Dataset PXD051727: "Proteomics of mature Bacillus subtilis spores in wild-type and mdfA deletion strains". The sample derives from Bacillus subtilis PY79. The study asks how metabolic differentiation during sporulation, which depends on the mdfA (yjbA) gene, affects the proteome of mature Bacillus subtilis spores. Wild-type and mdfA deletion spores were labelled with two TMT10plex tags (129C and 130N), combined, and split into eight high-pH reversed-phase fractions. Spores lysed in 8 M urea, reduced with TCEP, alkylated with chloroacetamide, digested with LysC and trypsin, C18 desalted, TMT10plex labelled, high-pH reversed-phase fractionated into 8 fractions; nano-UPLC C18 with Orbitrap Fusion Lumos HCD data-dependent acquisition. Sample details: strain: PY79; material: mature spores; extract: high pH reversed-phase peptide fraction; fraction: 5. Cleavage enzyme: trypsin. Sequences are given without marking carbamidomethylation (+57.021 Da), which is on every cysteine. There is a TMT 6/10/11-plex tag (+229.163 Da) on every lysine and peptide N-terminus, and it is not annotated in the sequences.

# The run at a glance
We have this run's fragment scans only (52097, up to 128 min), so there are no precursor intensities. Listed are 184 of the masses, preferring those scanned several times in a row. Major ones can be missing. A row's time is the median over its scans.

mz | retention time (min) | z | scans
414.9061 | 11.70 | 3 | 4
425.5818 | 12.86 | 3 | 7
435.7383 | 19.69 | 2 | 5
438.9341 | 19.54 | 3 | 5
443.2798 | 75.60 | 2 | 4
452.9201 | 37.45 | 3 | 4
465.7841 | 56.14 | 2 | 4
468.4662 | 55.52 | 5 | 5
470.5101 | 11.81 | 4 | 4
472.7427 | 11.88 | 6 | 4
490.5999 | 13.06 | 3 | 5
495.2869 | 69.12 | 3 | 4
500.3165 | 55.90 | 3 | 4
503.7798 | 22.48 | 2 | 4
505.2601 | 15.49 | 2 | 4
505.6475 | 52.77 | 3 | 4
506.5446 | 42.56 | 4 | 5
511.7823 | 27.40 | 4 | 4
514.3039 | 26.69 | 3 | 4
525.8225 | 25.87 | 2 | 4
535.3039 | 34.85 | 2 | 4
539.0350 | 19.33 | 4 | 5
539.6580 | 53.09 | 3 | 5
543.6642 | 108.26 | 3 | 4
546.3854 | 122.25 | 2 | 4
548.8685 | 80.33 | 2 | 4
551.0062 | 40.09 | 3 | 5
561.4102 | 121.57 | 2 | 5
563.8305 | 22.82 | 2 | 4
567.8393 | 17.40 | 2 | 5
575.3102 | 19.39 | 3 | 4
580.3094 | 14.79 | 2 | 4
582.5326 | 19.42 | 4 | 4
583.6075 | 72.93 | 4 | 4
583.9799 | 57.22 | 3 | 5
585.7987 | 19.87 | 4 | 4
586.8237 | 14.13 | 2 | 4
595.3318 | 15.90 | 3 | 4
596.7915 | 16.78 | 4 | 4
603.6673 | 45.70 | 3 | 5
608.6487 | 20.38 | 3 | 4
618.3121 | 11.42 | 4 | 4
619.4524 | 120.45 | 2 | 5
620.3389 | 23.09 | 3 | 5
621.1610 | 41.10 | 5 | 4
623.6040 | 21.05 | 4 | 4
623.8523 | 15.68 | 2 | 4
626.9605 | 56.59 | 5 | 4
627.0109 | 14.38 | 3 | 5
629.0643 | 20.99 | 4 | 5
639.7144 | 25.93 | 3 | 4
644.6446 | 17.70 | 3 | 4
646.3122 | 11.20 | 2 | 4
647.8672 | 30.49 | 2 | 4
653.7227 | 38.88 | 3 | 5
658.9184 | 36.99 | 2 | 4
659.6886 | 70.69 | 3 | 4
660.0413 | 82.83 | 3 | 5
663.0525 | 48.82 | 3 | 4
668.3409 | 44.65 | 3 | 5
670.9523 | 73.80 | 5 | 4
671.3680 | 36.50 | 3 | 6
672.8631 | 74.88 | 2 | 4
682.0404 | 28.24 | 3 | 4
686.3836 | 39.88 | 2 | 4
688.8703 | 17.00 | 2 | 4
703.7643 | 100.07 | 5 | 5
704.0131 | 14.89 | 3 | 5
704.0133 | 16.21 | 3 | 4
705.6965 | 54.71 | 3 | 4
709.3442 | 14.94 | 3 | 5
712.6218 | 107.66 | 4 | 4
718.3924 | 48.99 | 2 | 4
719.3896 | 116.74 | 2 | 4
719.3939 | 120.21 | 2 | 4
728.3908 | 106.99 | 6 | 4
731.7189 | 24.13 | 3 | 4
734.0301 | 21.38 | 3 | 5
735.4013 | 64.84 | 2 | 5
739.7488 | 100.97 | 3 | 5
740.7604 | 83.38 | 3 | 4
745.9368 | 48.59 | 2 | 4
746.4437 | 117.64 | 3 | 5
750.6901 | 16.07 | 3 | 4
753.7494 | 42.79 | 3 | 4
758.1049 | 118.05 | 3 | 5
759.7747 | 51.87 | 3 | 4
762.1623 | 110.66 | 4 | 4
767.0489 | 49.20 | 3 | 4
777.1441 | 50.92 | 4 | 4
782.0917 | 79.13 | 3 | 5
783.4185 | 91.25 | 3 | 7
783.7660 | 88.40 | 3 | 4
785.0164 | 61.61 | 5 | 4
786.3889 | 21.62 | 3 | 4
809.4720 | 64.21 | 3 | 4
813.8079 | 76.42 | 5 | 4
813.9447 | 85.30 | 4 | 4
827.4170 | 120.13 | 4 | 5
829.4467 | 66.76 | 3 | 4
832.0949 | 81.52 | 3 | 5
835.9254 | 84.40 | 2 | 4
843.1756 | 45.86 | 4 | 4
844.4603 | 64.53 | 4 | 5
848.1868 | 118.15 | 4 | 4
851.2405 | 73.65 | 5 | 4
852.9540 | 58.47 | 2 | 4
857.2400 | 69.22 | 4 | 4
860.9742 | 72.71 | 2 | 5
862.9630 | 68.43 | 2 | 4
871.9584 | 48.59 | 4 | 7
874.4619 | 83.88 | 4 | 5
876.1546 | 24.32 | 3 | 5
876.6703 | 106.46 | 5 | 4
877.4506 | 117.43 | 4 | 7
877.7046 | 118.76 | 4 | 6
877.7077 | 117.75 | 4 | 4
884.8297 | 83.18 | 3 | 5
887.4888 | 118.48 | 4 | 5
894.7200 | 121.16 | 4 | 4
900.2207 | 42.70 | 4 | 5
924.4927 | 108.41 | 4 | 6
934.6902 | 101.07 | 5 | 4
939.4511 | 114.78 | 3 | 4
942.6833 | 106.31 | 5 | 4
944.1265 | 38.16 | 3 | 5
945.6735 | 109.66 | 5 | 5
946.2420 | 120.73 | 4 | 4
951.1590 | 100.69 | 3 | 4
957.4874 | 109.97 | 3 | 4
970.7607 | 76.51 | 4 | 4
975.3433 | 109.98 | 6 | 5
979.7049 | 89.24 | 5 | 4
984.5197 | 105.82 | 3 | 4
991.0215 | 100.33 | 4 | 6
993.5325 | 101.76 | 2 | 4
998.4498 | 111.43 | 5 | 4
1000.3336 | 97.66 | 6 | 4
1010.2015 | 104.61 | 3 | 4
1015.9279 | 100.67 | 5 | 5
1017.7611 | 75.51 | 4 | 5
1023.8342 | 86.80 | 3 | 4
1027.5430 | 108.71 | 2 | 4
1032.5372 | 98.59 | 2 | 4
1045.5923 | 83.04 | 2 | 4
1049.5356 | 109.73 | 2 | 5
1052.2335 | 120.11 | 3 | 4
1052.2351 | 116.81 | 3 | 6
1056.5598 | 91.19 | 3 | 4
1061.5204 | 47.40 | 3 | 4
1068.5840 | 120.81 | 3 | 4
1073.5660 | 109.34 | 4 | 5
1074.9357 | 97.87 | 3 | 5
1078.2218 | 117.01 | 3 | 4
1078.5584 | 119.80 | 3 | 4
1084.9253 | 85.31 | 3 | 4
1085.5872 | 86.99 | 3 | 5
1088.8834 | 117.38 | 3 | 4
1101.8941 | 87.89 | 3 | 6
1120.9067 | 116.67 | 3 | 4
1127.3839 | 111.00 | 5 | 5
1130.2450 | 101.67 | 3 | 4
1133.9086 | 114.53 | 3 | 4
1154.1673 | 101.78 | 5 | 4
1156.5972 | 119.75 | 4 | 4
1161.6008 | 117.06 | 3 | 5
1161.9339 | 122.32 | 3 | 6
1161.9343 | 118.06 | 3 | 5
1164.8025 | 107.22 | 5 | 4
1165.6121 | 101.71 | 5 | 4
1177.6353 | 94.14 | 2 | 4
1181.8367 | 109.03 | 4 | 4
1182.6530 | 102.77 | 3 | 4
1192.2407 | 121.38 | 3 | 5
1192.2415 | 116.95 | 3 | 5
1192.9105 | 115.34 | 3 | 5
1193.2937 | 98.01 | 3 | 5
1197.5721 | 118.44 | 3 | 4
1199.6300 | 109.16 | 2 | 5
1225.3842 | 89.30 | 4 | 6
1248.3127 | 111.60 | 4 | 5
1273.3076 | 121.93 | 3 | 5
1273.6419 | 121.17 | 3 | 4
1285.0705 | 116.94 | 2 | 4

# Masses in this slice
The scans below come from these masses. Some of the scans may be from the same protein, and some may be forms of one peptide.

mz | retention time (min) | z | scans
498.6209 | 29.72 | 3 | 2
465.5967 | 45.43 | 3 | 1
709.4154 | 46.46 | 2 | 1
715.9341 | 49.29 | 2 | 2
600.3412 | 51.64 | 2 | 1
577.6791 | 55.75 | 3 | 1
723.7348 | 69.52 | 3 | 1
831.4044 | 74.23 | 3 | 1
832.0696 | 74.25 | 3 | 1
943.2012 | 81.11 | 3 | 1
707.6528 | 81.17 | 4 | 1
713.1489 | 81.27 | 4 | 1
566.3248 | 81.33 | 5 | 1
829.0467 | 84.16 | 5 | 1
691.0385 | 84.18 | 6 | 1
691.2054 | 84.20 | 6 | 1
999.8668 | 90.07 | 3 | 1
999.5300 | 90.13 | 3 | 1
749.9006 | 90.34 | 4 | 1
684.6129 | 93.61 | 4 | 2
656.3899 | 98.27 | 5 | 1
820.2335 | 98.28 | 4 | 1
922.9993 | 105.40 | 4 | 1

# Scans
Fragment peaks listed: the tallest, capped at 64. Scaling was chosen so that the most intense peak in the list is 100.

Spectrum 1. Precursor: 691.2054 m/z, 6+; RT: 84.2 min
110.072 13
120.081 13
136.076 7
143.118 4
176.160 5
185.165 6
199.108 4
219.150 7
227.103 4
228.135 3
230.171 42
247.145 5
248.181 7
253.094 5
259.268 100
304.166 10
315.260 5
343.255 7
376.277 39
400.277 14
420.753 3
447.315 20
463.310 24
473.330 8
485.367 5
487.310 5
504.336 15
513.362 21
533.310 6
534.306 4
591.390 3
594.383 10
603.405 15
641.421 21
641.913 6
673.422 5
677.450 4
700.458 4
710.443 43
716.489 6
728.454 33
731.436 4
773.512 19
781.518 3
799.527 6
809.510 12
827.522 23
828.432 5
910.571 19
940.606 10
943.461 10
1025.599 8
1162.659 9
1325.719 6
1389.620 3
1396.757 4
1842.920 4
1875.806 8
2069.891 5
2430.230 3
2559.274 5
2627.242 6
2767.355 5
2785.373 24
Identified fragments: y1 +K = 376.277 | y2 +Q = 504.336 | y3 +V = 603.405 | y4 +I = 716.489 | y5 +G = 773.512 | y6 +H = 910.571 | y7 +D = 1025.599 | y8 +H = 1162.659 | y9 +Y = 1325.719 | y10 +A = 1396.757 | y14 = 1842.920 | y17 +KDD = 2430.230 | y18 +E = 2559.274 | y20 +PE = 2785.373 | b1 +L = 343.255 | b2 +G = 400.277 | b3 +I = 513.362 | b4 +Q = 641.421 | b5 +S = 728.454 | b6 +V = 827.522 | b7 +I = 940.606 | y2-NH3 = 487.310 | y20-H2O = 2767.355 | b5-H2O = 710.443 | b6-H2O = 809.510 | a1 = 315.260 | a3 = 485.367 | a5 = 700.458 | a6 = 799.527 | int PE-CO = 199.108 | int VF-CO = 219.150 | int PE = 227.103 | int VQ = 228.135 | int VF = 247.145 | int HD = 253.094 | int VFG = 304.166 | int PEEKD = 828.432 | int PEEKDD = 943.461 | imm(H) = 110.072 | imm(F) = 120.081 | imm(Y) = 136.076 | cleaved tag = 230.171
Potential peptides: {"LGIQSVIVFGIPEEKDDCGTQAYHDHGIVQK selected as M+1": 0.99}
Protein: Delta-aminolevulinic acid dehydratase (hemB, P30950)

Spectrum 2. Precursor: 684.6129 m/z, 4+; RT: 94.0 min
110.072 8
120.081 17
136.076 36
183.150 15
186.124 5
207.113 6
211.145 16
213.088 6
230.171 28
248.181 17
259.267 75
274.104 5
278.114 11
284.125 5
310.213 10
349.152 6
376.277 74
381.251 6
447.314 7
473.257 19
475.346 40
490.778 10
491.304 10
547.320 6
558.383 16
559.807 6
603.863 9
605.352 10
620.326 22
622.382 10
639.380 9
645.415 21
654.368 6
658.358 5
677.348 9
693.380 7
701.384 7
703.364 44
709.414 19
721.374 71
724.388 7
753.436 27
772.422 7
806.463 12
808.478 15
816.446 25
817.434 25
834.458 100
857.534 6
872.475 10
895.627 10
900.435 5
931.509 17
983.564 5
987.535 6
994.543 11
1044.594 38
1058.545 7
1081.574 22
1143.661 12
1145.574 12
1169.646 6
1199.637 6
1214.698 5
Identified fragments: y1 +K = 376.277 | y2 +V = 475.346 | y3 +M(ox) = 622.382 | y4 +S = 709.414 | y5 +Y = 872.475 | y7 +GE = 1058.545 | y8 +S = 1145.574 | b2 +NE = 473.257 | b3 +F = 620.326 | b4 +T = 721.374 | b5 +L = 834.458 | b6 +P = 931.509 | b7 +L = 1044.594 | b8 +V = 1143.661 | b9 +A = 1214.698 | y3-CH4SO = 558.383 | y3-NH3 = 605.352 | y4-CH4SO = 645.415 | y5-CH4SO = 808.478 | y7-CH4SO = 994.543 | y8-CH4SO = 1081.574 | b4-H2O = 703.364 | b5-H2O = 816.446 | b5-NH3 = 817.434 | a4 = 693.380 | a5 = 806.463 | int LP-CO = 183.150 | int LP = 211.145 | int SGE = 274.104 | int YN = 278.114 | int PLV = 310.213 | int AYN = 349.152 | int PLVA = 381.251 | int PLVAYN = 658.358 | imm(F) = 120.081 | imm(Y) = 136.076 | cleaved tag = 230.171
Potential peptides: {"NEFTLPLVAYNVSGEYSM(ox)VK": 0.99}
Protein: Delta-aminolevulinic acid dehydratase (hemB, P30950)

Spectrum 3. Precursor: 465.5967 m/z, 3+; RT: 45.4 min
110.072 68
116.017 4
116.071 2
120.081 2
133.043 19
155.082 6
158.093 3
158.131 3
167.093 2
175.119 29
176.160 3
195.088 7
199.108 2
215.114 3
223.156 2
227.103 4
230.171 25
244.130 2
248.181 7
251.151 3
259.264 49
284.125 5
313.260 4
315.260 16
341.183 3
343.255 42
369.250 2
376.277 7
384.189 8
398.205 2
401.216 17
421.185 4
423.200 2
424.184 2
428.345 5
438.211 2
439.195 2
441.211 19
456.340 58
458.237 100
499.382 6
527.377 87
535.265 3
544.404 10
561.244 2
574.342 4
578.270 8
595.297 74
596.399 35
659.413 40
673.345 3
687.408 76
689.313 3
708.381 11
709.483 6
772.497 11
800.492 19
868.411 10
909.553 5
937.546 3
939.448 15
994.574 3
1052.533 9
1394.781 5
Identified fragments: y1 +R = 175.119 | y3 +PE = 401.216 | y4 +G = 458.237 | y5 +H = 595.297 | y6 +L = 708.381 | y7 +C = 868.411 | y8 +A = 939.448 | y9 +I = 1052.533 | b1 +I = 343.255 | b2 +I = 456.340 | b3 +A = 527.377 | b4 +C = 687.408 | b5 +L = 800.492 | b6 +H = 937.546 | b7 +G = 994.574 | y1-NH3 = 158.093 | y3-NH3 = 384.189 | y4-NH3 = 441.211 | y5-NH3 = 578.270 | a1 = 315.260 | a2 = 428.345 | a3 = 499.382 | a4 = 659.413 | a5 = 772.497 | a6 = 909.553 | parent = 1394.781 | int GP = 155.082 | int HG-CO = 167.093 | int HG = 195.088 | int PE-CO = 199.108 | int LH-CO = 223.156 | int PE = 227.103 | int LH = 251.151 | int GPE = 284.125 | int HGPE = 421.185 | imm(H) = 110.072 | imm(C(cam)) = 133.043 | cleaved tag = 230.171
Potential peptides: {"IIACLHGPER": 0.99}
Protein: Transcription repressor NadR (nadR, P39667)

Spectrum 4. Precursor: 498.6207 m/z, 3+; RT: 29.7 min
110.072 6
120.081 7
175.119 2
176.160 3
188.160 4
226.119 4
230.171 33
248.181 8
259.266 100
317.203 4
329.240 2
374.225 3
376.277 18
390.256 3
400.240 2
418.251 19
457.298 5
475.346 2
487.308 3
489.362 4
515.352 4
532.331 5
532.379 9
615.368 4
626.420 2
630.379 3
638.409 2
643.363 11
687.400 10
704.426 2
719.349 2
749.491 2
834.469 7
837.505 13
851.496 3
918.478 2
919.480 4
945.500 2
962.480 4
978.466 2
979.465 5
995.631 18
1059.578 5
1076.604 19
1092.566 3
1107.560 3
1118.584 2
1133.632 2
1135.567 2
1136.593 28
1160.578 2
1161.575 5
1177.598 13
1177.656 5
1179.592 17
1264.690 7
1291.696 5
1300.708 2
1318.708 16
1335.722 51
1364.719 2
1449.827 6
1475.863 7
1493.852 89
Identified fragments: y1 +K = 376.277 | y2 +R = 532.379 | y4 +GD = 704.426 | y5 +F = 851.496 | y7 +PQ = 1076.604 | y8 +T = 1177.656 | b1 +S = 317.203 | b2 +T = 418.251 | b4 +PQ = 643.363 | b7 +FGD = 962.480 | b8 +R = 1118.584 | y2-NH3 = 515.352 | y3-NH3 = 630.379 | y4-NH3 = 687.400 | y5-NH3 = 834.469 | y7-NH3 = 1059.578 | b2-H2O = 400.240 | a2 = 390.256 | a3 = 487.308 | a4 = 615.368 | parent = 1493.852 | imm(F) = 120.081 | cleaved tag = 230.171
Potential peptides: {"STPQFGDRK": 0.99}
Protein: Delta-aminolevulinic acid dehydratase (hemB, P30950)

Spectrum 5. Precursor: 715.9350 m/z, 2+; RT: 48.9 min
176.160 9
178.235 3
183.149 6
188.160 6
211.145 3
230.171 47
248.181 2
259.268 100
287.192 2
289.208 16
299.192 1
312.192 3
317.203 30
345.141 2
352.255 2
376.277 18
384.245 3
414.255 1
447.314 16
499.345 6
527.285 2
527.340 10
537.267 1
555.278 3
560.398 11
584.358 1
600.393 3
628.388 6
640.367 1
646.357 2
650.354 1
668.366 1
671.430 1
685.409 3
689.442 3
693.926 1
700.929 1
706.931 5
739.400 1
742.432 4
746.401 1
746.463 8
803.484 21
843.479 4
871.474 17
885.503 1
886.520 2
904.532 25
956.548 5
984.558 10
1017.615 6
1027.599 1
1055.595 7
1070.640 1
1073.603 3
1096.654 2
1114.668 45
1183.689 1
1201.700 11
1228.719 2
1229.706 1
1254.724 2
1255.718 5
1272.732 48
Identified fragments: y1 +K = 376.277 | y2 +A = 447.314 | y3 +L = 560.398 | y4 +E = 689.442 | y5 +G = 746.463 | y6 +G = 803.484 | y7 +T = 904.532 | y8 +L = 1017.615 | y9 +P = 1114.668 | b1 +S = 317.203 | b2 +P = 414.255 | b3 +L = 527.340 | b4 +T = 628.388 | b5 +G = 685.409 | b6 +G = 742.432 | b7 +E = 871.474 | b8 +L = 984.558 | b9 +A = 1055.595 | y4-H2O = 671.430 | y7-H2O = 886.520 | y9-H2O = 1096.654 | a1 = 289.208 | a3 = 499.345 | a4 = 600.393 | a7 = 843.479 | a9 = 1027.599 | parent-H2O 2+ = 706.931 | int PL-CO = 183.149 | int PL = 211.145 | int PLT = 312.192 | int TGGE = 345.141 | int PLTGGE = 555.278 | cleaved tag = 230.171
Potential peptides: {"SPLTGGELAK": 0.99}
Protein: Transcription repressor NadR (nadR, P39667)

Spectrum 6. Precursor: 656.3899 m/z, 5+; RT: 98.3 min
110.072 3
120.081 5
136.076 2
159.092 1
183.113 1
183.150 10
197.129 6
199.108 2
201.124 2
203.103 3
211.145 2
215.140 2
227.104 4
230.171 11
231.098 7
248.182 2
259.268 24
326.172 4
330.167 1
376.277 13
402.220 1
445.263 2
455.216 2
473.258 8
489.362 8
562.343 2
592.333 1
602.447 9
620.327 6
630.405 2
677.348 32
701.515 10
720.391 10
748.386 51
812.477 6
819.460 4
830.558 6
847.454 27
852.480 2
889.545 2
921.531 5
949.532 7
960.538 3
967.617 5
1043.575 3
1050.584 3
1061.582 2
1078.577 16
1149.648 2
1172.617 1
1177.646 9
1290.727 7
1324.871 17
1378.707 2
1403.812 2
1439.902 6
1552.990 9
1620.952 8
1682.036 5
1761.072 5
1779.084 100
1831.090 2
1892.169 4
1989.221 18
Identified fragments: y1 +K = 376.277 | y2 +I = 489.362 | y3 +L = 602.447 | y4 +V = 701.515 | y5 +E = 830.558 | y6 +H = 967.617 | y7 +K = 1324.871 | y8 +D = 1439.902 | y9 +I = 1552.990 | y10 +E = 1682.036 | y11 +P = 1779.084 | y12 +I = 1892.169 | y13 +P = 1989.221 | b2 +DG = 402.220 | b3 +A = 473.258 | b4 +F = 620.327 | b5 +G = 677.348 | b6 +A = 748.386 | b7 +V = 847.454 | b8 +L = 960.538 | b9 +T = 1061.582 | y11-H2O = 1761.072 | b9-H2O = 1043.575 | b10-H2O = 1172.617 | a3 = 445.263 | a4 = 592.333 | a6 = 720.391 | a7 = 819.460 | int PI-CO = 183.150 | int VP = 197.129 | int PE-CO = 199.108 | int TE-CO = 203.103 | int PI = 211.145 | int LT = 215.140 | int PE = 227.104 | int TE = 231.098 | int EVP = 326.172 | int TEV = 330.167 | int PEID = 455.216 | int PEIDK = 812.477 | int PEIDKH = 949.532 | imm(H) = 110.072 | imm(F) = 120.081 | cleaved tag = 230.171
Potential peptides: {"DGAFGAVLTEVPIPEIDKHEVLIK": 0.90}
Protein: L-threonine 3-dehydrogenase (tdh, O31776)

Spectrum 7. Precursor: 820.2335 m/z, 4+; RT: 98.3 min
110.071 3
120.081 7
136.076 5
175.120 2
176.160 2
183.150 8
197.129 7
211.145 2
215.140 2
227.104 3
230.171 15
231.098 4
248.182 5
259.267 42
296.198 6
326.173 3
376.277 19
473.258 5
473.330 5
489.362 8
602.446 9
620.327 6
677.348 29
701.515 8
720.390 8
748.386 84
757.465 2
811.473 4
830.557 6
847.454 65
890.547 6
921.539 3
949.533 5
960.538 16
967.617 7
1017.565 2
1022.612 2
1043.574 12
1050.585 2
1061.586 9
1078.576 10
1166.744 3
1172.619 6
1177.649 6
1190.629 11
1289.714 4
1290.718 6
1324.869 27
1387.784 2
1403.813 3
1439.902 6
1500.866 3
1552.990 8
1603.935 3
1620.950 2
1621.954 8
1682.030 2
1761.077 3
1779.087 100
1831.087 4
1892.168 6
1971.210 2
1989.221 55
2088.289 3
Same neutral mass as scan 6, at another charge and at about the same time. Recurring here: that scan's y6, y7, y8, y9, y10, y11, y12 and y13.
Identified fragments: y1 +K = 376.277 | y2 +I = 489.362 | y3 +L = 602.446 | y4 +V = 701.515 | y5 +E = 830.557 | y6 +H = 967.617 | y7 +K = 1324.869 | y8 +D = 1439.902 | y9 +I = 1552.990 | y10 +E = 1682.030 | y11 +P = 1779.087 | y12 +I = 1892.168 | y13 +P = 1989.221 | y14 +V = 2088.289 | b3 +DGA = 473.258 | b4 +F = 620.327 | b5 +G = 677.348 | b6 +A = 748.386 | b7 +V = 847.454 | b8 +L = 960.538 | b9 +T = 1061.586 | b10 +E = 1190.629 | y11-H2O = 1761.077 | y13-H2O = 1971.210 | b9-H2O = 1043.574 | b10-H2O = 1172.619 | a6 = 720.390 | int PI-CO = 183.150 | int VP = 197.129 | int PI = 211.145 | int LT = 215.140 | int PE = 227.104 | int TE = 231.098 | int EVP = 326.173 | int PEIDKH = 949.533 | imm(H) = 110.071 | imm(F) = 120.081 | cleaved tag = 230.171
Potential peptides: {"DGAFGAVLTEVPIPEIDKHEVLIK": 0.99}
Protein: L-threonine 3-dehydrogenase (tdh, O31776)

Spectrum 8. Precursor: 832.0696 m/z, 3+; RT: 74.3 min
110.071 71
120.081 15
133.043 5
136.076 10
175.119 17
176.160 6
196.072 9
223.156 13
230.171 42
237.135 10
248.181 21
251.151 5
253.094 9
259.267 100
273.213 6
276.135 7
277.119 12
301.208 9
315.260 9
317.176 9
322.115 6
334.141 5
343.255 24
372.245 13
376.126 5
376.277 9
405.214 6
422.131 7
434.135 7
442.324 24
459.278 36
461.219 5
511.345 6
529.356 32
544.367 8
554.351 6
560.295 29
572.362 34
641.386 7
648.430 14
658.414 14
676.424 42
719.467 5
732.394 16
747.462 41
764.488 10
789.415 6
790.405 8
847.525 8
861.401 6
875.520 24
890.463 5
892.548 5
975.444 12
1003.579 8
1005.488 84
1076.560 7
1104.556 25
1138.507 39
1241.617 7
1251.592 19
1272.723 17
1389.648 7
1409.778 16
Identified fragments: y1 +R = 175.119 | y4 +QWA = 560.295 | y6 +WD = 861.401 | y7 +N = 975.444 | y8 +Y = 1138.507 | y9 +I = 1251.592 | b1 +A = 301.208 | b2 +A = 372.245 | b3 +S = 459.278 | b4 +I = 572.362 | b5 +C = 732.394 | b6 +G = 789.415 | b7 +T = 890.463 | b8 +D = 1005.488 | b9 +V = 1104.556 | b10 +H = 1241.617 | b4-H2O = 554.351 | a1 = 273.213 | a4 = 544.367 | a9 = 1076.560 | int HI-CO = 223.156 | int VH = 237.135 | int HI = 251.151 | int CGTD = 434.135 | imm(H) = 110.071 | imm(C(cam)) = 133.043 | imm(Y) = 136.076 | cleaved tag = 230.171
Potential peptides: {"AASICGTDVHIYNWDQWAR selected as M+2": 0.99}
Protein: L-threonine 3-dehydrogenase (tdh, O31776)

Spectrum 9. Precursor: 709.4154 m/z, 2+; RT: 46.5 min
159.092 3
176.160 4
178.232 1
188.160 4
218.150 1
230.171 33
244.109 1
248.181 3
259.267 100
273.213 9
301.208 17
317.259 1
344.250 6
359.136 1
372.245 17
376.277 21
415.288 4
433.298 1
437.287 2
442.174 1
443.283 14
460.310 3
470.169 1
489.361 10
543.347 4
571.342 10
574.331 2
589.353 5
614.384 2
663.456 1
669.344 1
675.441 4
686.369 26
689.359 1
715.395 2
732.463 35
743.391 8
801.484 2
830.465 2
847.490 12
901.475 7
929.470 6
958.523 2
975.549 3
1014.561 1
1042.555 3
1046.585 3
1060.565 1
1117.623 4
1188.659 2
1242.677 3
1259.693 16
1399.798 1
Identified fragments: y1 +K = 376.277 | y2 +I = 489.361 | y3 +W = 675.441 | y4 +G = 732.463 | y5 +N(deam) = 847.490 | y6 +Q = 975.549 | y7 +A = 1046.585 | y8 +A = 1117.623 | b1 +A = 301.208 | b2 +A = 372.245 | b3 +A = 443.283 | b4 +Q = 571.342 | b5 +N(deam) = 686.369 | b6 +G = 743.391 | b7 +W = 929.470 | b8 +I = 1042.555 | y5-NH3 = 830.465 | y6-NH3 = 958.523 | b5-NH3 = 669.344 | a1 = 273.213 | a2 = 344.250 | a3 = 415.288 | a4 = 543.347 | a6 = 715.395 | a7 = 901.475 | a8 = 1014.561 | int GW = 244.109 | int N(deam)GW = 359.136 | imm(W) = 159.092 | cleaved tag = 230.171
Potential peptides: {"AAAQN(deam)GWIK": 0.99}
Protein: Delta-aminolevulinic acid dehydratase (hemB, P30950)

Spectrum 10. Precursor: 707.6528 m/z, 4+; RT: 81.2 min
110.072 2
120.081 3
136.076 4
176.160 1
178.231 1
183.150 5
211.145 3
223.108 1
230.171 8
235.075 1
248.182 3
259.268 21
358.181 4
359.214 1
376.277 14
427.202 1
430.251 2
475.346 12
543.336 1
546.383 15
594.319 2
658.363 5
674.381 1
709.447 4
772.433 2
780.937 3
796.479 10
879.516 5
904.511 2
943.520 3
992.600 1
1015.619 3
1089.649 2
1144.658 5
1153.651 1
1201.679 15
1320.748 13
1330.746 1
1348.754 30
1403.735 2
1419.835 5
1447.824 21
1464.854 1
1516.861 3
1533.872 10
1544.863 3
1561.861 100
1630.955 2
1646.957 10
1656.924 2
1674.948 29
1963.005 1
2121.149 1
Identified fragments: y1 +K = 376.277 | y2 +V = 475.346 | y3 +A = 546.383 | y4 +Y = 709.447 | y5 +S = 796.479 | y6 +M(ox) = 943.520 | y8 +PI = 1153.651 | b1 +E = 359.214 | b2 +A = 430.251 | b3 +L = 543.336 | b4 +D = 658.363 | b5 +K = 1015.619 | b6 +E = 1144.658 | b7 +G = 1201.679 | b8 +F = 1348.754 | b9 +V = 1447.824 | b10 +N = 1561.861 | b11 +I = 1674.948 | y6-CH4SO = 879.516 | y7-CH4SO = 992.600 | y8-CH4SO = 1089.649 | b8-H2O = 1330.746 | b10-H2O 2+ = 772.433 | a9 = 1419.835 | a10 = 1533.872 | a11 = 1646.957 | int IP-CO = 183.150 | int IP = 211.145 | int M(ox)S = 235.075 | int PIM(ox) = 358.181 | imm(F) = 120.081 | imm(Y) = 136.076 | cleaved tag = 230.171
Potential peptides: {"EALDKEGFVNIPIM(ox)SYAVK": 0.99}
Protein: Delta-aminolevulinic acid dehydratase (hemB, P30950)

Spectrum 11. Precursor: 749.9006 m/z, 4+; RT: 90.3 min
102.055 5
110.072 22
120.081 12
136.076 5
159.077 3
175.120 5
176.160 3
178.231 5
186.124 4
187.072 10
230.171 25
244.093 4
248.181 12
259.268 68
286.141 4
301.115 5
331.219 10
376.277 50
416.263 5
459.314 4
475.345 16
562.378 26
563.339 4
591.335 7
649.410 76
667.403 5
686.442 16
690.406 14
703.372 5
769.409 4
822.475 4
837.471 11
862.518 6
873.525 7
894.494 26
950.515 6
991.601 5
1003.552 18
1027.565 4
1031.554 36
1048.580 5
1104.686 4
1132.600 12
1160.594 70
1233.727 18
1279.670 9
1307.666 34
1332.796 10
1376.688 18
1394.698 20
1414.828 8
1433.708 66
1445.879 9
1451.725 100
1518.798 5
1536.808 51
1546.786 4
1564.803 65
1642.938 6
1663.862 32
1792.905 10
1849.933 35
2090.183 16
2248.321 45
Identified fragments: y1 +K = 376.277 | y2 +V = 475.345 | y3 +S = 562.378 | y4 +S = 649.410 | y6 +NV = 862.518 | y8 +GE = 1048.580 | b1 +T = 331.219 | b3 +PY = 591.335 | b4 +V = 690.406 | b5 +F = 837.471 | b6 +G = 894.494 | b7 +H = 1031.554 | b8 +E = 1160.594 | b9 +F = 1307.666 | b10 +S = 1394.698 | b11 +G = 1451.725 | b12 +I = 1564.803 | b13 +V = 1663.862 | b14 +E = 1792.905 | b15 +G = 1849.933 | b10-H2O = 1376.688 | b11-H2O = 1433.708 | b12-H2O = 1546.786 | a3 = 563.339 | a7 = 1003.552 | a8 = 1132.600 | a9 = 1279.670 | a12 = 1536.808 | int EG-CO = 159.077 | int EG = 187.072 | int EN = 244.093 | int VEG = 286.141 | int GEN = 301.115 | imm(E) = 102.055 | imm(H) = 110.072 | imm(F) = 120.081 | imm(Y) = 136.076 | cleaved tag = 230.171
Potential peptides: {"TPYVFGHEFSGIVEGVGENVSSVK": 0.99}
Protein: L-threonine 3-dehydrogenase (tdh, O31776)

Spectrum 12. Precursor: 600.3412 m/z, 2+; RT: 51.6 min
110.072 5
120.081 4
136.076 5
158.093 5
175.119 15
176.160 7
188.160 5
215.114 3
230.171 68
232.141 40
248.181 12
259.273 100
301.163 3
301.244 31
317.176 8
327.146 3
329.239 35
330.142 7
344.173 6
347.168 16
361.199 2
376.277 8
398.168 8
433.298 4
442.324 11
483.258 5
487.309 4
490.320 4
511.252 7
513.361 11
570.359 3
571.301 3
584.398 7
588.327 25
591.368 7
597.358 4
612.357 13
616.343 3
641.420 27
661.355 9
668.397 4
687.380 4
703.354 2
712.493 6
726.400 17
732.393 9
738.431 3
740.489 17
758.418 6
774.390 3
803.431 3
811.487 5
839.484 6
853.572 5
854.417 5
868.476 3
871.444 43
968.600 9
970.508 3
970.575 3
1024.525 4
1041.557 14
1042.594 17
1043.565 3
Identified fragments: y1 +R = 175.119 | y2 +W = 361.199 | y4 +NI = 588.327 | y5 +D = 703.354 | y6 +A = 774.390 | y7 +P = 871.444 | b1 +V = 329.239 | b4 +PAD = 612.357 | b5 +N = 726.400 | b6 +I = 839.484 | y1-NH3 = 158.093 | y2-NH3 = 344.173 | y4-NH3 = 571.301 | y7-NH3 = 854.417 | a1 = 301.244 | a6 = 811.487 | int PADN = 398.168 | int PADNI = 511.252 | cleaved tag = 230.171
Potential peptides: {"VPADNIWR": 0.99}
Protein: L-threonine 3-dehydrogenase (tdh, O31776)
Further peaks fit a co-eluting peptide: VLAAGVIDGR (2+), giving y2 = 232.141 | y3 = 347.168 | b2 = 442.324 | b3 = 513.361 | b4 = 584.398 | y6 = 616.343 | b5 = 641.420 | y7 = 687.380 | b6 = 740.489 | y8 = 758.418 | b7 = 853.572 | b8 = 968.600

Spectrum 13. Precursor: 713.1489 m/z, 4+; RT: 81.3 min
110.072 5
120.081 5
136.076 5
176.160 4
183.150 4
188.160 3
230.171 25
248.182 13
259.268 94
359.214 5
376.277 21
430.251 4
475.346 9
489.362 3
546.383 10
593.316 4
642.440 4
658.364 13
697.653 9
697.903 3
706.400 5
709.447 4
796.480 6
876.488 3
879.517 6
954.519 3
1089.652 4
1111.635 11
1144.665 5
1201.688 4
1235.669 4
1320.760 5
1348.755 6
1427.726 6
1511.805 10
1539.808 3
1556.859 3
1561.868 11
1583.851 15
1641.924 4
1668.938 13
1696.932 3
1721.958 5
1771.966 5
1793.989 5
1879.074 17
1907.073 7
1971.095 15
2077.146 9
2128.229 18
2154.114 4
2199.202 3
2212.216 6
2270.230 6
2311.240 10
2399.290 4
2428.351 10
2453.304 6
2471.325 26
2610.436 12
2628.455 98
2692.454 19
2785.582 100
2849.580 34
Identified fragments: none made
Potential peptides: unassigned

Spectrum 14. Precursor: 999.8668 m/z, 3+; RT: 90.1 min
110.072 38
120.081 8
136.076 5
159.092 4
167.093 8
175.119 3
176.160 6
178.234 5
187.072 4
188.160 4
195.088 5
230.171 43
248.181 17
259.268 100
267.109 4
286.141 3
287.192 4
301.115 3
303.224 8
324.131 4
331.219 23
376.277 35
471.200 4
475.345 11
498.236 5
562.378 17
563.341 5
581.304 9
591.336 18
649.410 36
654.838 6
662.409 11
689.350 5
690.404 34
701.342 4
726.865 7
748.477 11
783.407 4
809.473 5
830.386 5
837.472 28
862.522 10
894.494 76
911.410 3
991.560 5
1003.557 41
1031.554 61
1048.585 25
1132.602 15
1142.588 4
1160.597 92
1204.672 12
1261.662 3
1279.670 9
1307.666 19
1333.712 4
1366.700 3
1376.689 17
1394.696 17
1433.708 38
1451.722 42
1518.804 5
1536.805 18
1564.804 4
Identified fragments: y1 +K = 376.277 | y2 +V = 475.345 | y3 +S = 562.378 | y4 +S = 649.410 | y5 +V = 748.477 | y6 +N = 862.522 | y7 +E = 991.560 | y8 +G = 1048.585 | y10 +GV = 1204.672 | y11 +E = 1333.712 | b1 +T = 331.219 | b3 +PY = 591.336 | b4 +V = 690.404 | b5 +F = 837.472 | b6 +G = 894.494 | b7 +H = 1031.554 | b8 +E = 1160.597 | b9 +F = 1307.666 | b10 +S = 1394.696 | b11 +G = 1451.722 | b12 +I = 1564.804 | b8-H2O = 1142.588 | b10-H2O = 1376.689 | b11-H2O = 1433.708 | a1 = 303.224 | a3 = 563.341 | a4 = 662.409 | a5 = 809.473 | a7 = 1003.557 | a8 = 1132.602 | a9 = 1279.670 | a10 = 1366.700 | a12 = 1536.805 | int GH-CO = 167.093 | int EG = 187.072 | int GH = 195.088 | int HE = 267.109 | int VEG = 286.141 | int GEN = 301.115 | int GHE = 324.131 | int FGHE = 471.200 | int PYVFGH = 701.342 | imm(H) = 110.072 | imm(F) = 120.081 | imm(Y) = 136.076 | cleaved tag = 230.171
Potential peptides: {"TPYVFGHEFSGIVEGVGENVSSVK selected as M+1": 0.99}
Protein: L-threonine 3-dehydrogenase (tdh, O31776)

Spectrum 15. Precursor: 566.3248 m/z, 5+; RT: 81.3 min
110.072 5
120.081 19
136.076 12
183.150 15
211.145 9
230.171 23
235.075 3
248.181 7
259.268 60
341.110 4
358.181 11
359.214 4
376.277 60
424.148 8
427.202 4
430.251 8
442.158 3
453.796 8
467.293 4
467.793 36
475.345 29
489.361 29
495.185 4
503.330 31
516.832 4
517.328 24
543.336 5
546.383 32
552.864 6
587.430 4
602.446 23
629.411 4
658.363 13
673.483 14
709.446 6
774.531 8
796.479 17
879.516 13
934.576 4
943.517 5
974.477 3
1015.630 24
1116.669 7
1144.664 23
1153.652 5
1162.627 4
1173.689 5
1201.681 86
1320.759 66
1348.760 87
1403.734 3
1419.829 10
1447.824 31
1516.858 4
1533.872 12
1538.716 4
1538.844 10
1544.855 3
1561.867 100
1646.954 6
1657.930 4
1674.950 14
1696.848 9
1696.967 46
Same neutral mass as scan 10, at another charge and at about the same time. Shared peaks include that scan's b11, y1, y2, y3, y4, y5, y6 and y8.
Identified fragments: y1 +K = 376.277 | y2 +V = 475.345 | y3 +A = 546.383 | y4 +Y = 709.446 | y5 +S = 796.479 | y6 +M(ox) = 943.517 | y8 +PI = 1153.652 | b1 +E = 359.214 | b2 +A = 430.251 | b3 +L = 543.336 | b4 +D = 658.363 | b5 +K = 1015.630 | b6 +E = 1144.664 | b7 +G = 1201.681 | b8 +F = 1348.760 | b9 +V = 1447.824 | b10 +N = 1561.867 | b11 +I = 1674.950 | y6-CH4SO = 879.516 | b11-NH3 = 1657.930 | a6 = 1116.669 | a7 = 1173.689 | a8 = 1320.759 | a9 = 1419.829 | a10 = 1533.872 | a11 = 1646.954 | int IP-CO = 183.150 | int IP = 211.145 | int M(ox)S = 235.075 | int PIM(ox) = 358.181 | imm(F) = 120.081 | imm(Y) = 136.076 | cleaved tag = 230.171
Potential peptides: {"EALDKEGFVNIPIM(ox)SYAVK": 0.99}
Protein: Delta-aminolevulinic acid dehydratase (hemB, P30950)

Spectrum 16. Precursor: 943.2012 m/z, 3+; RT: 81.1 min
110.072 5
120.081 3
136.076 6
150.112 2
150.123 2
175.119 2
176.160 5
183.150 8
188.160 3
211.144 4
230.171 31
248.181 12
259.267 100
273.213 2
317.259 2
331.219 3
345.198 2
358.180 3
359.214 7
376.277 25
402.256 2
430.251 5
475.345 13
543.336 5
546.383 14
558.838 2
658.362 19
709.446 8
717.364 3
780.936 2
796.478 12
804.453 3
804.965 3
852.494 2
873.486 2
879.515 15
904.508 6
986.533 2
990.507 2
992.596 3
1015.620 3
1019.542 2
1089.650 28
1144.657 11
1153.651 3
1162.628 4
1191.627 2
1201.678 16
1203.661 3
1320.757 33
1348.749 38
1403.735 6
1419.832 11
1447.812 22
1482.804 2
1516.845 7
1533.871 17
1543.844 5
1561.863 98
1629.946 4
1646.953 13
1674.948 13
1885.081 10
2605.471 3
The same neutral mass as scan 10, in a different charge state and at about the same time. The peaks in common include scan 10's b10, b11, y1, y2, y3, y4, y5 and y8.
Identified fragments: y1 +K = 376.277 | y2 +V = 475.345 | y3 +A = 546.383 | y4 +Y = 709.446 | y5 +S = 796.478 | y8 +PIM(ox) = 1153.651 | b1 +E = 359.214 | b2 +A = 430.251 | b3 +L = 543.336 | b4 +D = 658.362 | b5 +K = 1015.620 | b6 +E = 1144.657 | b7 +G = 1201.678 | b8 +F = 1348.749 | b9 +V = 1447.812 | b10 +N = 1561.863 | b11 +I = 1674.948 | b13 +PI = 1885.081 | y6-CH4SO = 879.515 | y7-CH4SO = 992.596 | y8-CH4SO = 1089.650 | b10-H2O = 1543.844 | a1 = 331.219 | a2 = 402.256 | a8 = 1320.757 | a9 = 1419.832 | a10 = 1533.871 | a11 = 1646.953 | int IP-CO = 183.150 | int IP = 211.144 | int PIM(ox) = 358.180 | imm(F) = 120.081 | imm(Y) = 136.076 | cleaved tag = 230.171
Potential peptides: {"EALDKEGFVNIPIM(ox)SYAVK": 0.99}
Protein: Delta-aminolevulinic acid dehydratase (hemB, P30950)

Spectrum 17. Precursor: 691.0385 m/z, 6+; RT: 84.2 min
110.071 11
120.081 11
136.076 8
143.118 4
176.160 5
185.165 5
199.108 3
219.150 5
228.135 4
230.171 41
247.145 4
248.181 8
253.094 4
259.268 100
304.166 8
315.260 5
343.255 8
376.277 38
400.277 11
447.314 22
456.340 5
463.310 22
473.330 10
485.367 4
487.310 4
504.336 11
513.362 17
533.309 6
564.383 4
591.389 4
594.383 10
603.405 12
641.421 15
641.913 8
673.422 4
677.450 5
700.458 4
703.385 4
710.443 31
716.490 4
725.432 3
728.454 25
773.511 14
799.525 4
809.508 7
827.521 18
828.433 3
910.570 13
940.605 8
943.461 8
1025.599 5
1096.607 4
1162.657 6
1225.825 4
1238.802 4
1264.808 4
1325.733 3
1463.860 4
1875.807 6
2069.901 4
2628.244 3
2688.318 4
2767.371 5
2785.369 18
Identified fragments: y1 +K = 376.277 | y2 +Q = 504.336 | y3 +V = 603.405 | y4 +I = 716.490 | y5 +G = 773.511 | y6 +H = 910.570 | y7 +D = 1025.599 | y8 +H = 1162.657 | y9 +Y = 1325.733 | y19 = 2688.318 | y20 +P = 2785.369 | b1 +L = 343.255 | b2 +G = 400.277 | b3 +I = 513.362 | b4 +Q = 641.421 | b5 +S = 728.454 | b6 +V = 827.521 | b7 +I = 940.605 | y2-NH3 = 487.310 | y20-H2O = 2767.371 | b5-H2O = 710.443 | b6-H2O = 809.508 | a1 = 315.260 | a3 = 485.367 | a5 = 700.458 | a6 = 799.525 | int VF-CO = 219.150 | int VQ = 228.135 | int VF = 247.145 | int HD = 253.094 | int VFG = 304.166 | int PEEKD = 828.433 | int PEEKDD = 943.461 | imm(H) = 110.071 | imm(F) = 120.081 | imm(Y) = 136.076 | cleaved tag = 230.171
Potential peptides: {"LGIQSVIVFGIPEEKDDCGTQAYHDHGIVQK": 0.99}
Protein: Delta-aminolevulinic acid dehydratase (hemB, P30950)

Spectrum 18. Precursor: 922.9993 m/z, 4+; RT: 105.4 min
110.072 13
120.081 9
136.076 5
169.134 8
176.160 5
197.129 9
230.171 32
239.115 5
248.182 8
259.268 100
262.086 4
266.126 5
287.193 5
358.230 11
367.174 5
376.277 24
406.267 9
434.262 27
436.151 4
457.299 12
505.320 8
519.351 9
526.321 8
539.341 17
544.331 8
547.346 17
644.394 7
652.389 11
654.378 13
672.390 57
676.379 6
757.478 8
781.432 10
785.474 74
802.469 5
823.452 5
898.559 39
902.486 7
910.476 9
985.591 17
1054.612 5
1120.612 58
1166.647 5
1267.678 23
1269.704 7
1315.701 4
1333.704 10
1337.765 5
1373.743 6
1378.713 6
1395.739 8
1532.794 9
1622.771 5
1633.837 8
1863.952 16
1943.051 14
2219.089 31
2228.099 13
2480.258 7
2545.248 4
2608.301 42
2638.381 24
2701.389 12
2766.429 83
Identified fragments: y1 +K = 376.277 | y2 +E = 505.320 | y3 +F = 652.389 | y4 +E = 781.432 | y5 +E = 910.476 | y7 +PL = 1120.612 | y8 +F = 1267.678 | y9 +Q = 1395.739 | y10 +H = 1532.794 | y11 +T = 1633.837 | y14 +PVI = 1943.051 | b1 +Q = 358.230 | b2 +V = 457.299 | b3 +S = 544.331 | b4 +Q = 672.390 | b5 +L = 785.474 | b6 +I = 898.559 | b7 +S = 985.591 | b10 +SNM(ox) = 1333.704 | y9-NH3 = 1378.713 | b3-H2O = 526.321 | b4-H2O = 654.378 | b8-H2O = 1054.612 | b10-CH4SO = 1269.704 | b10-H2O = 1315.701 | a4 = 644.394 | a5 = 757.478 | int PV-CO = 169.134 | int PV = 197.129 | int TH = 239.115 | int NM(ox) = 262.086 | int HQ = 266.126 | int THQ = 367.174 | int SSNM(ox) = 436.151 | int PVITHQ = 676.379 | imm(H) = 110.072 | imm(F) = 120.081 | cleaved tag = 230.171
Potential peptides: {"QVSQLISSNM(ox)IDLAPVITHQFPLEEFEK selected as M+1": 0.98}
Protein: L-threonine 3-dehydrogenase (tdh, O31776)

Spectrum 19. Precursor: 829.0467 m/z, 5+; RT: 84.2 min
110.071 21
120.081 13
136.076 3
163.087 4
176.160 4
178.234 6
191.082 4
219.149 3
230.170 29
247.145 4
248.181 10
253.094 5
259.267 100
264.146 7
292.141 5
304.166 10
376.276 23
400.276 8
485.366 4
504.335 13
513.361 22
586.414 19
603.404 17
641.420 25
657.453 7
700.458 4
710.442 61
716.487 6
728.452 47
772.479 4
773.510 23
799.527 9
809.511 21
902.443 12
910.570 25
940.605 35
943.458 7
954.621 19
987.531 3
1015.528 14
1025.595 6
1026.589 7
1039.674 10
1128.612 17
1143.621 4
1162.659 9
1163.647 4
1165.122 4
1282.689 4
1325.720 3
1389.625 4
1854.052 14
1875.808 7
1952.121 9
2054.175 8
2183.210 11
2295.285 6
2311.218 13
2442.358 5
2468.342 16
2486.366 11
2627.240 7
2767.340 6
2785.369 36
The same neutral mass as scan 17, at another charge and at about the same time. Recurring here: that scan's y3, y4, y5, y6, y7, y8, y9 and y20.
Identified fragments: y1 +K = 376.276 | y2 +Q = 504.335 | y3 +V = 603.404 | y4 +I = 716.487 | y5 +G = 773.510 | y6 +H = 910.570 | y7 +D = 1025.595 | y8 +H = 1162.659 | y9 +Y = 1325.720 | y20 = 2785.369 | b2 +LG = 400.276 | b3 +I = 513.361 | b4 +Q = 641.420 | b5 +S = 728.452 | b7 +VI = 940.605 | b8 +V = 1039.674 | y20-H2O = 2767.340 | b5-H2O = 710.442 | b6-H2O = 809.511 | a3 = 485.366 | a5 = 700.458 | int VF-CO = 219.149 | int VF = 247.145 | int HD = 253.094 | int VFG = 304.166 | int PEEKDD = 943.458 | imm(H) = 110.071 | imm(F) = 120.081 | imm(Y) = 136.076 | cleaved tag = 230.170
Potential peptides: {"LGIQSVIVFGIPEEKDDCGTQAYHDHGIVQK": 0.99}
Protein: Delta-aminolevulinic acid dehydratase (hemB, P30950)

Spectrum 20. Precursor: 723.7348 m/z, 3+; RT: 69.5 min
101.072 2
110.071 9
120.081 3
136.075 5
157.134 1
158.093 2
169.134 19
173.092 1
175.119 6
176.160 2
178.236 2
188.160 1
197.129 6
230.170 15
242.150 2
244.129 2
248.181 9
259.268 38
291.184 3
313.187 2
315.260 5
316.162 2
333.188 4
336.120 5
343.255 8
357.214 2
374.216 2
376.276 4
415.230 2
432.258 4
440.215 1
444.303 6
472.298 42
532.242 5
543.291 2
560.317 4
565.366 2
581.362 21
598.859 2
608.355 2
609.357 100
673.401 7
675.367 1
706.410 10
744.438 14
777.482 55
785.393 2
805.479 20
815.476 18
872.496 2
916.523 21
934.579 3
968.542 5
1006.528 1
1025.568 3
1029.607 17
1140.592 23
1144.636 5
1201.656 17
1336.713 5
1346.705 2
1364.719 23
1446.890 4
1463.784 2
Identified fragments: y1 +R = 175.119 | y3 +GT = 333.188 | y4 +V = 432.258 | y5 +Q = 560.317 | y6 +I = 673.401 | y7 +A = 744.438 | y8 +A = 815.476 | y9 +T = 916.523 | y10 +L = 1029.607 | y11 +D = 1144.636 | y12 +G = 1201.656 | y13 +Y = 1364.719 | y14 +V = 1463.784 | b1 +I = 343.255 | b2 +E = 472.298 | b3 +H = 609.357 | b4 +P = 706.410 | b5 +V = 805.479 | b6 +Y = 968.542 | b7 +G = 1025.568 | b8 +D = 1140.592 | y1-NH3 = 158.093 | y3-NH3 = 316.162 | y4-NH3 = 415.230 | y5-NH3 = 543.291 | y13-H2O = 1346.705 | b10-H2O = 1336.713 | a1 = 315.260 | a2 = 444.303 | a3 = 581.362 | a5 = 777.482 | int PV-CO = 169.134 | int TA = 173.092 | int PV = 197.129 | int IQ = 242.150 | int TAA = 244.129 | int AIQ = 313.187 | int YGD = 336.120 | int LTAA = 357.214 | int PVYGD = 532.242 | imm(Q) = 101.072 | imm(H) = 110.071 | imm(Y) = 136.075 | cleaved tag = 230.170
Potential peptides: {"IEHPVYGDLTAAIQVGTR": 0.99}
Protein: Transcription repressor NadR (nadR, P39667)

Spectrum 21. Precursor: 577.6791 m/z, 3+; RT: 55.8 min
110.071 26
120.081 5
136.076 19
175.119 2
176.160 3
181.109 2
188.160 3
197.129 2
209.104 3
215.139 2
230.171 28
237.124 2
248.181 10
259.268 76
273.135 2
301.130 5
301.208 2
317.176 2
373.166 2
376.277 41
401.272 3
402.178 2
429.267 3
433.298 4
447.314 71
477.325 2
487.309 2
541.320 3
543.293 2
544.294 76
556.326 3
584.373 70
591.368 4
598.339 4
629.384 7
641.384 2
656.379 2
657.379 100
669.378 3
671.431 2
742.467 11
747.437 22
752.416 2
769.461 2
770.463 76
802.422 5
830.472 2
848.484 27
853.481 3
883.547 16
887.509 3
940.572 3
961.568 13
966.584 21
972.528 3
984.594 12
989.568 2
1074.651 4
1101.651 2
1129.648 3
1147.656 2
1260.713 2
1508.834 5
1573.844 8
Identified fragments: y1 +K = 376.277 | y2 +A = 447.314 | y3 +H = 584.373 | y4 +Y = 747.437 | y5 +T = 848.484 | y6 +I = 961.568 | y7 +I = 1074.651 | b1 +A = 301.208 | b3 +GA = 429.267 | b4 +D = 544.294 | b5 +L = 657.379 | b6 +I = 770.463 | b7 +I = 883.547 | b8 +T = 984.594 | b9 +Y = 1147.656 | y5-H2O = 830.472 | b8-H2O = 966.584 | b9-H2O = 1129.648 | b11-H2O 2+ = 669.378 | a3 = 401.272 | a5 = 629.384 | a6 = 742.467 | int HA-CO = 181.109 | int IT-H2O = 197.129 | int HA = 209.104 | int IT = 215.139 | int YH-CO = 273.135 | int YH = 301.130 | int TYH = 402.178 | imm(H) = 110.071 | imm(Y) = 136.076 | cleaved tag = 230.171
Potential peptides: {"AGADLIITYHAK": 0.99}
Protein: Delta-aminolevulinic acid dehydratase (hemB, P30950)

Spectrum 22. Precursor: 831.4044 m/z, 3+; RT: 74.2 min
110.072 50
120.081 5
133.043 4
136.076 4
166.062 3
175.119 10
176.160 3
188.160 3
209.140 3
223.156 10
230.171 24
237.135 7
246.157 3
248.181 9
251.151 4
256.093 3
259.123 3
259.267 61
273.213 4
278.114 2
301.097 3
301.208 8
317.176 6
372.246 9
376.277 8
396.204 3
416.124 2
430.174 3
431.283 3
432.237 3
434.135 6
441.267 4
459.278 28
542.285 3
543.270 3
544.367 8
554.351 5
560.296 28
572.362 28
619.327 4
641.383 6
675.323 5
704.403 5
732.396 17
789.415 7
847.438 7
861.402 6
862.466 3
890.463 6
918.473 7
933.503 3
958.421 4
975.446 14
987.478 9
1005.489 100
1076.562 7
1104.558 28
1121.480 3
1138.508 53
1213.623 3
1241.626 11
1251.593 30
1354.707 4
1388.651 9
Identified fragments: y1 +R = 175.119 | y2 +A = 246.157 | y3 +W = 432.237 | y4 +Q = 560.296 | y5 +D = 675.323 | y6 +W = 861.402 | y7 +N = 975.446 | y8 +Y = 1138.508 | y9 +I = 1251.593 | y10 +H = 1388.651 | b1 +A = 301.208 | b2 +A = 372.246 | b3 +S = 459.278 | b4 +I = 572.362 | b5 +C = 732.396 | b6 +G = 789.415 | b7 +T = 890.463 | b8 +D = 1005.489 | b9 +V = 1104.558 | b10 +H = 1241.626 | b11 +I = 1354.707 | y4-H2O = 542.285 | y4-NH3 = 543.270 | y7-NH3 = 958.421 | y8-NH3 = 1121.480 | b3-H2O = 441.267 | b4-H2O = 554.351 | b8-H2O = 987.478 | a1 = 273.213 | a3 = 431.283 | a4 = 544.367 | a5 = 704.403 | a7 = 862.466 | a9 = 1076.562 | a10 = 1213.623 | int VH-CO = 209.140 | int HI-CO = 223.156 | int VH = 237.135 | int HI = 251.151 | int YN = 278.114 | int WDQ = 430.174 | int CGTD = 434.135 | imm(H) = 110.072 | imm(C(cam)) = 133.043 | imm(Y) = 136.076 | cleaved tag = 230.171
Potential peptides: {"AASICGTDVHIYNWDQWAR": 0.99}
Protein: L-threonine 3-dehydrogenase (tdh, O31776)

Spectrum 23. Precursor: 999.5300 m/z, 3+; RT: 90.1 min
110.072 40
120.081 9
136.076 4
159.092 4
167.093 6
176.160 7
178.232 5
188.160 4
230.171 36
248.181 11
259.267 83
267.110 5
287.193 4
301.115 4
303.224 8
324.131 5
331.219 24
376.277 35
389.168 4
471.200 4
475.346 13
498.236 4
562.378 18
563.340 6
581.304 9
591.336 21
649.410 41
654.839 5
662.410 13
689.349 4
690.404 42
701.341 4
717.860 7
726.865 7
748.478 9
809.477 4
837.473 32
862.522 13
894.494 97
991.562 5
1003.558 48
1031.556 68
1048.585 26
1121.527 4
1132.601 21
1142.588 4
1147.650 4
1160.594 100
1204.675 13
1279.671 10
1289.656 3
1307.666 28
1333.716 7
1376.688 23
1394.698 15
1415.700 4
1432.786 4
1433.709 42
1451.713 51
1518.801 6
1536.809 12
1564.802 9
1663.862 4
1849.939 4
The same neutral mass as scan 11, in a different charge state and at about the same time. The peaks in common include scan 11's b13, b15, y1, y2, y3, y4, y6 and y8.
Identified fragments: y1 +K = 376.277 | y2 +V = 475.346 | y3 +S = 562.378 | y4 +S = 649.410 | y5 +V = 748.478 | y6 +N = 862.522 | y7 +E = 991.562 | y8 +G = 1048.585 | y9 +V = 1147.650 | y10 +G = 1204.675 | y11 +E = 1333.716 | y12 +V = 1432.786 | b1 +T = 331.219 | b3 +PY = 591.336 | b4 +V = 690.404 | b5 +F = 837.473 | b6 +G = 894.494 | b7 +H = 1031.556 | b8 +E = 1160.594 | b9 +F = 1307.666 | b10 +S = 1394.698 | b11 +G = 1451.713 | b12 +I = 1564.802 | b13 +V = 1663.862 | b15 +EG = 1849.939 | b8-H2O = 1142.588 | b9-H2O = 1289.656 | b10-H2O = 1376.688 | b11-H2O = 1433.709 | a1 = 303.224 | a3 = 563.340 | a4 = 662.410 | a5 = 809.477 | a7 = 1003.558 | a8 = 1132.601 | a9 = 1279.671 | a12 = 1536.809 | int HE = 267.110 | int GEN = 301.115 | int GHE = 324.131 | int FGHE = 471.200 | int PYVFGH = 701.341 | imm(H) = 110.072 | imm(F) = 120.081 | imm(Y) = 136.076 | cleaved tag = 230.171
Potential peptides: {"TPYVFGHEFSGIVEGVGENVSSVK": 0.99}
Protein: L-threonine 3-dehydrogenase (tdh, O31776)

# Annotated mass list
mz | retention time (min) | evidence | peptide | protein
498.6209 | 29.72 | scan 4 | STPQFGDRK | hemB
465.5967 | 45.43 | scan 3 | IIACLHGPER | nadR
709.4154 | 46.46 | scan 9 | AAAQN(deam)GWIK | hemB
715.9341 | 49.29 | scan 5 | SPLTGGELAK | nadR
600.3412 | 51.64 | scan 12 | VPADNIWR | tdh
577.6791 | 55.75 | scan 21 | AGADLIITYHAK | hemB
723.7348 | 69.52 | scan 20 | IEHPVYGDLTAAIQVGTR | nadR
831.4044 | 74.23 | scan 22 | AASICGTDVHIYNWDQWAR | tdh
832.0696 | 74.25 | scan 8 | AASICGTDVHIYNWDQWAR selected as M+2 | tdh
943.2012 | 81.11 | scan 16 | EALDKEGFVNIPIM(ox)SYAVK | hemB
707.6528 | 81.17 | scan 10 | EALDKEGFVNIPIM(ox)SYAVK | hemB
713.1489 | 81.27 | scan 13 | unknown | -
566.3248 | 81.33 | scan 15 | EALDKEGFVNIPIM(ox)SYAVK | hemB
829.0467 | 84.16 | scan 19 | LGIQSVIVFGIPEEKDDCGTQAYHDHGIVQK | hemB
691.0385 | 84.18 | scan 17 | LGIQSVIVFGIPEEKDDCGTQAYHDHGIVQK | hemB
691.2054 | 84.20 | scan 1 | LGIQSVIVFGIPEEKDDCGTQAYHDHGIVQK selected as M+1 | hemB
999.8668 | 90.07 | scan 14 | TPYVFGHEFSGIVEGVGENVSSVK selected as M+1 | tdh
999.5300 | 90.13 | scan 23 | TPYVFGHEFSGIVEGVGENVSSVK | tdh
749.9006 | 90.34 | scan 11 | TPYVFGHEFSGIVEGVGENVSSVK | tdh
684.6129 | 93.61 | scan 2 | NEFTLPLVAYNVSGEYSM(ox)VK | hemB
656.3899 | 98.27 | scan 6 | DGAFGAVLTEVPIPEIDKHEVLIK | tdh
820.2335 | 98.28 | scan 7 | DGAFGAVLTEVPIPEIDKHEVLIK | tdh
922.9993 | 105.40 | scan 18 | QVSQLISSNM(ox)IDLAPVITHQFPLEEFEK selected as M+1 | tdh

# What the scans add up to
- Scans 1, 2, 4, 9, 10, 15, 16, 17, 19 and 21: 6 peptides of Delta-aminolevulinic acid dehydratase (hemB, P30950). These scans cover residues 71-101, 177-195, 210-218, 262-290 and 305-316 of its 324 residues.
- Scans 3, 5 and 20: 3 peptides of Transcription repressor NadR (nadR, P39667). These scans cover residues 25-34, 80-89 and 109-126 of its 180 residues.
- Scans 6, 7, 8, 11, 12, 14, 18, 22 and 23: 5 peptides of L-threonine 3-dehydrogenase (tdh, O31776). These scans cover residues 13-36, 39-57, 62-85, 132-139 and 303-330 of its 347 residues.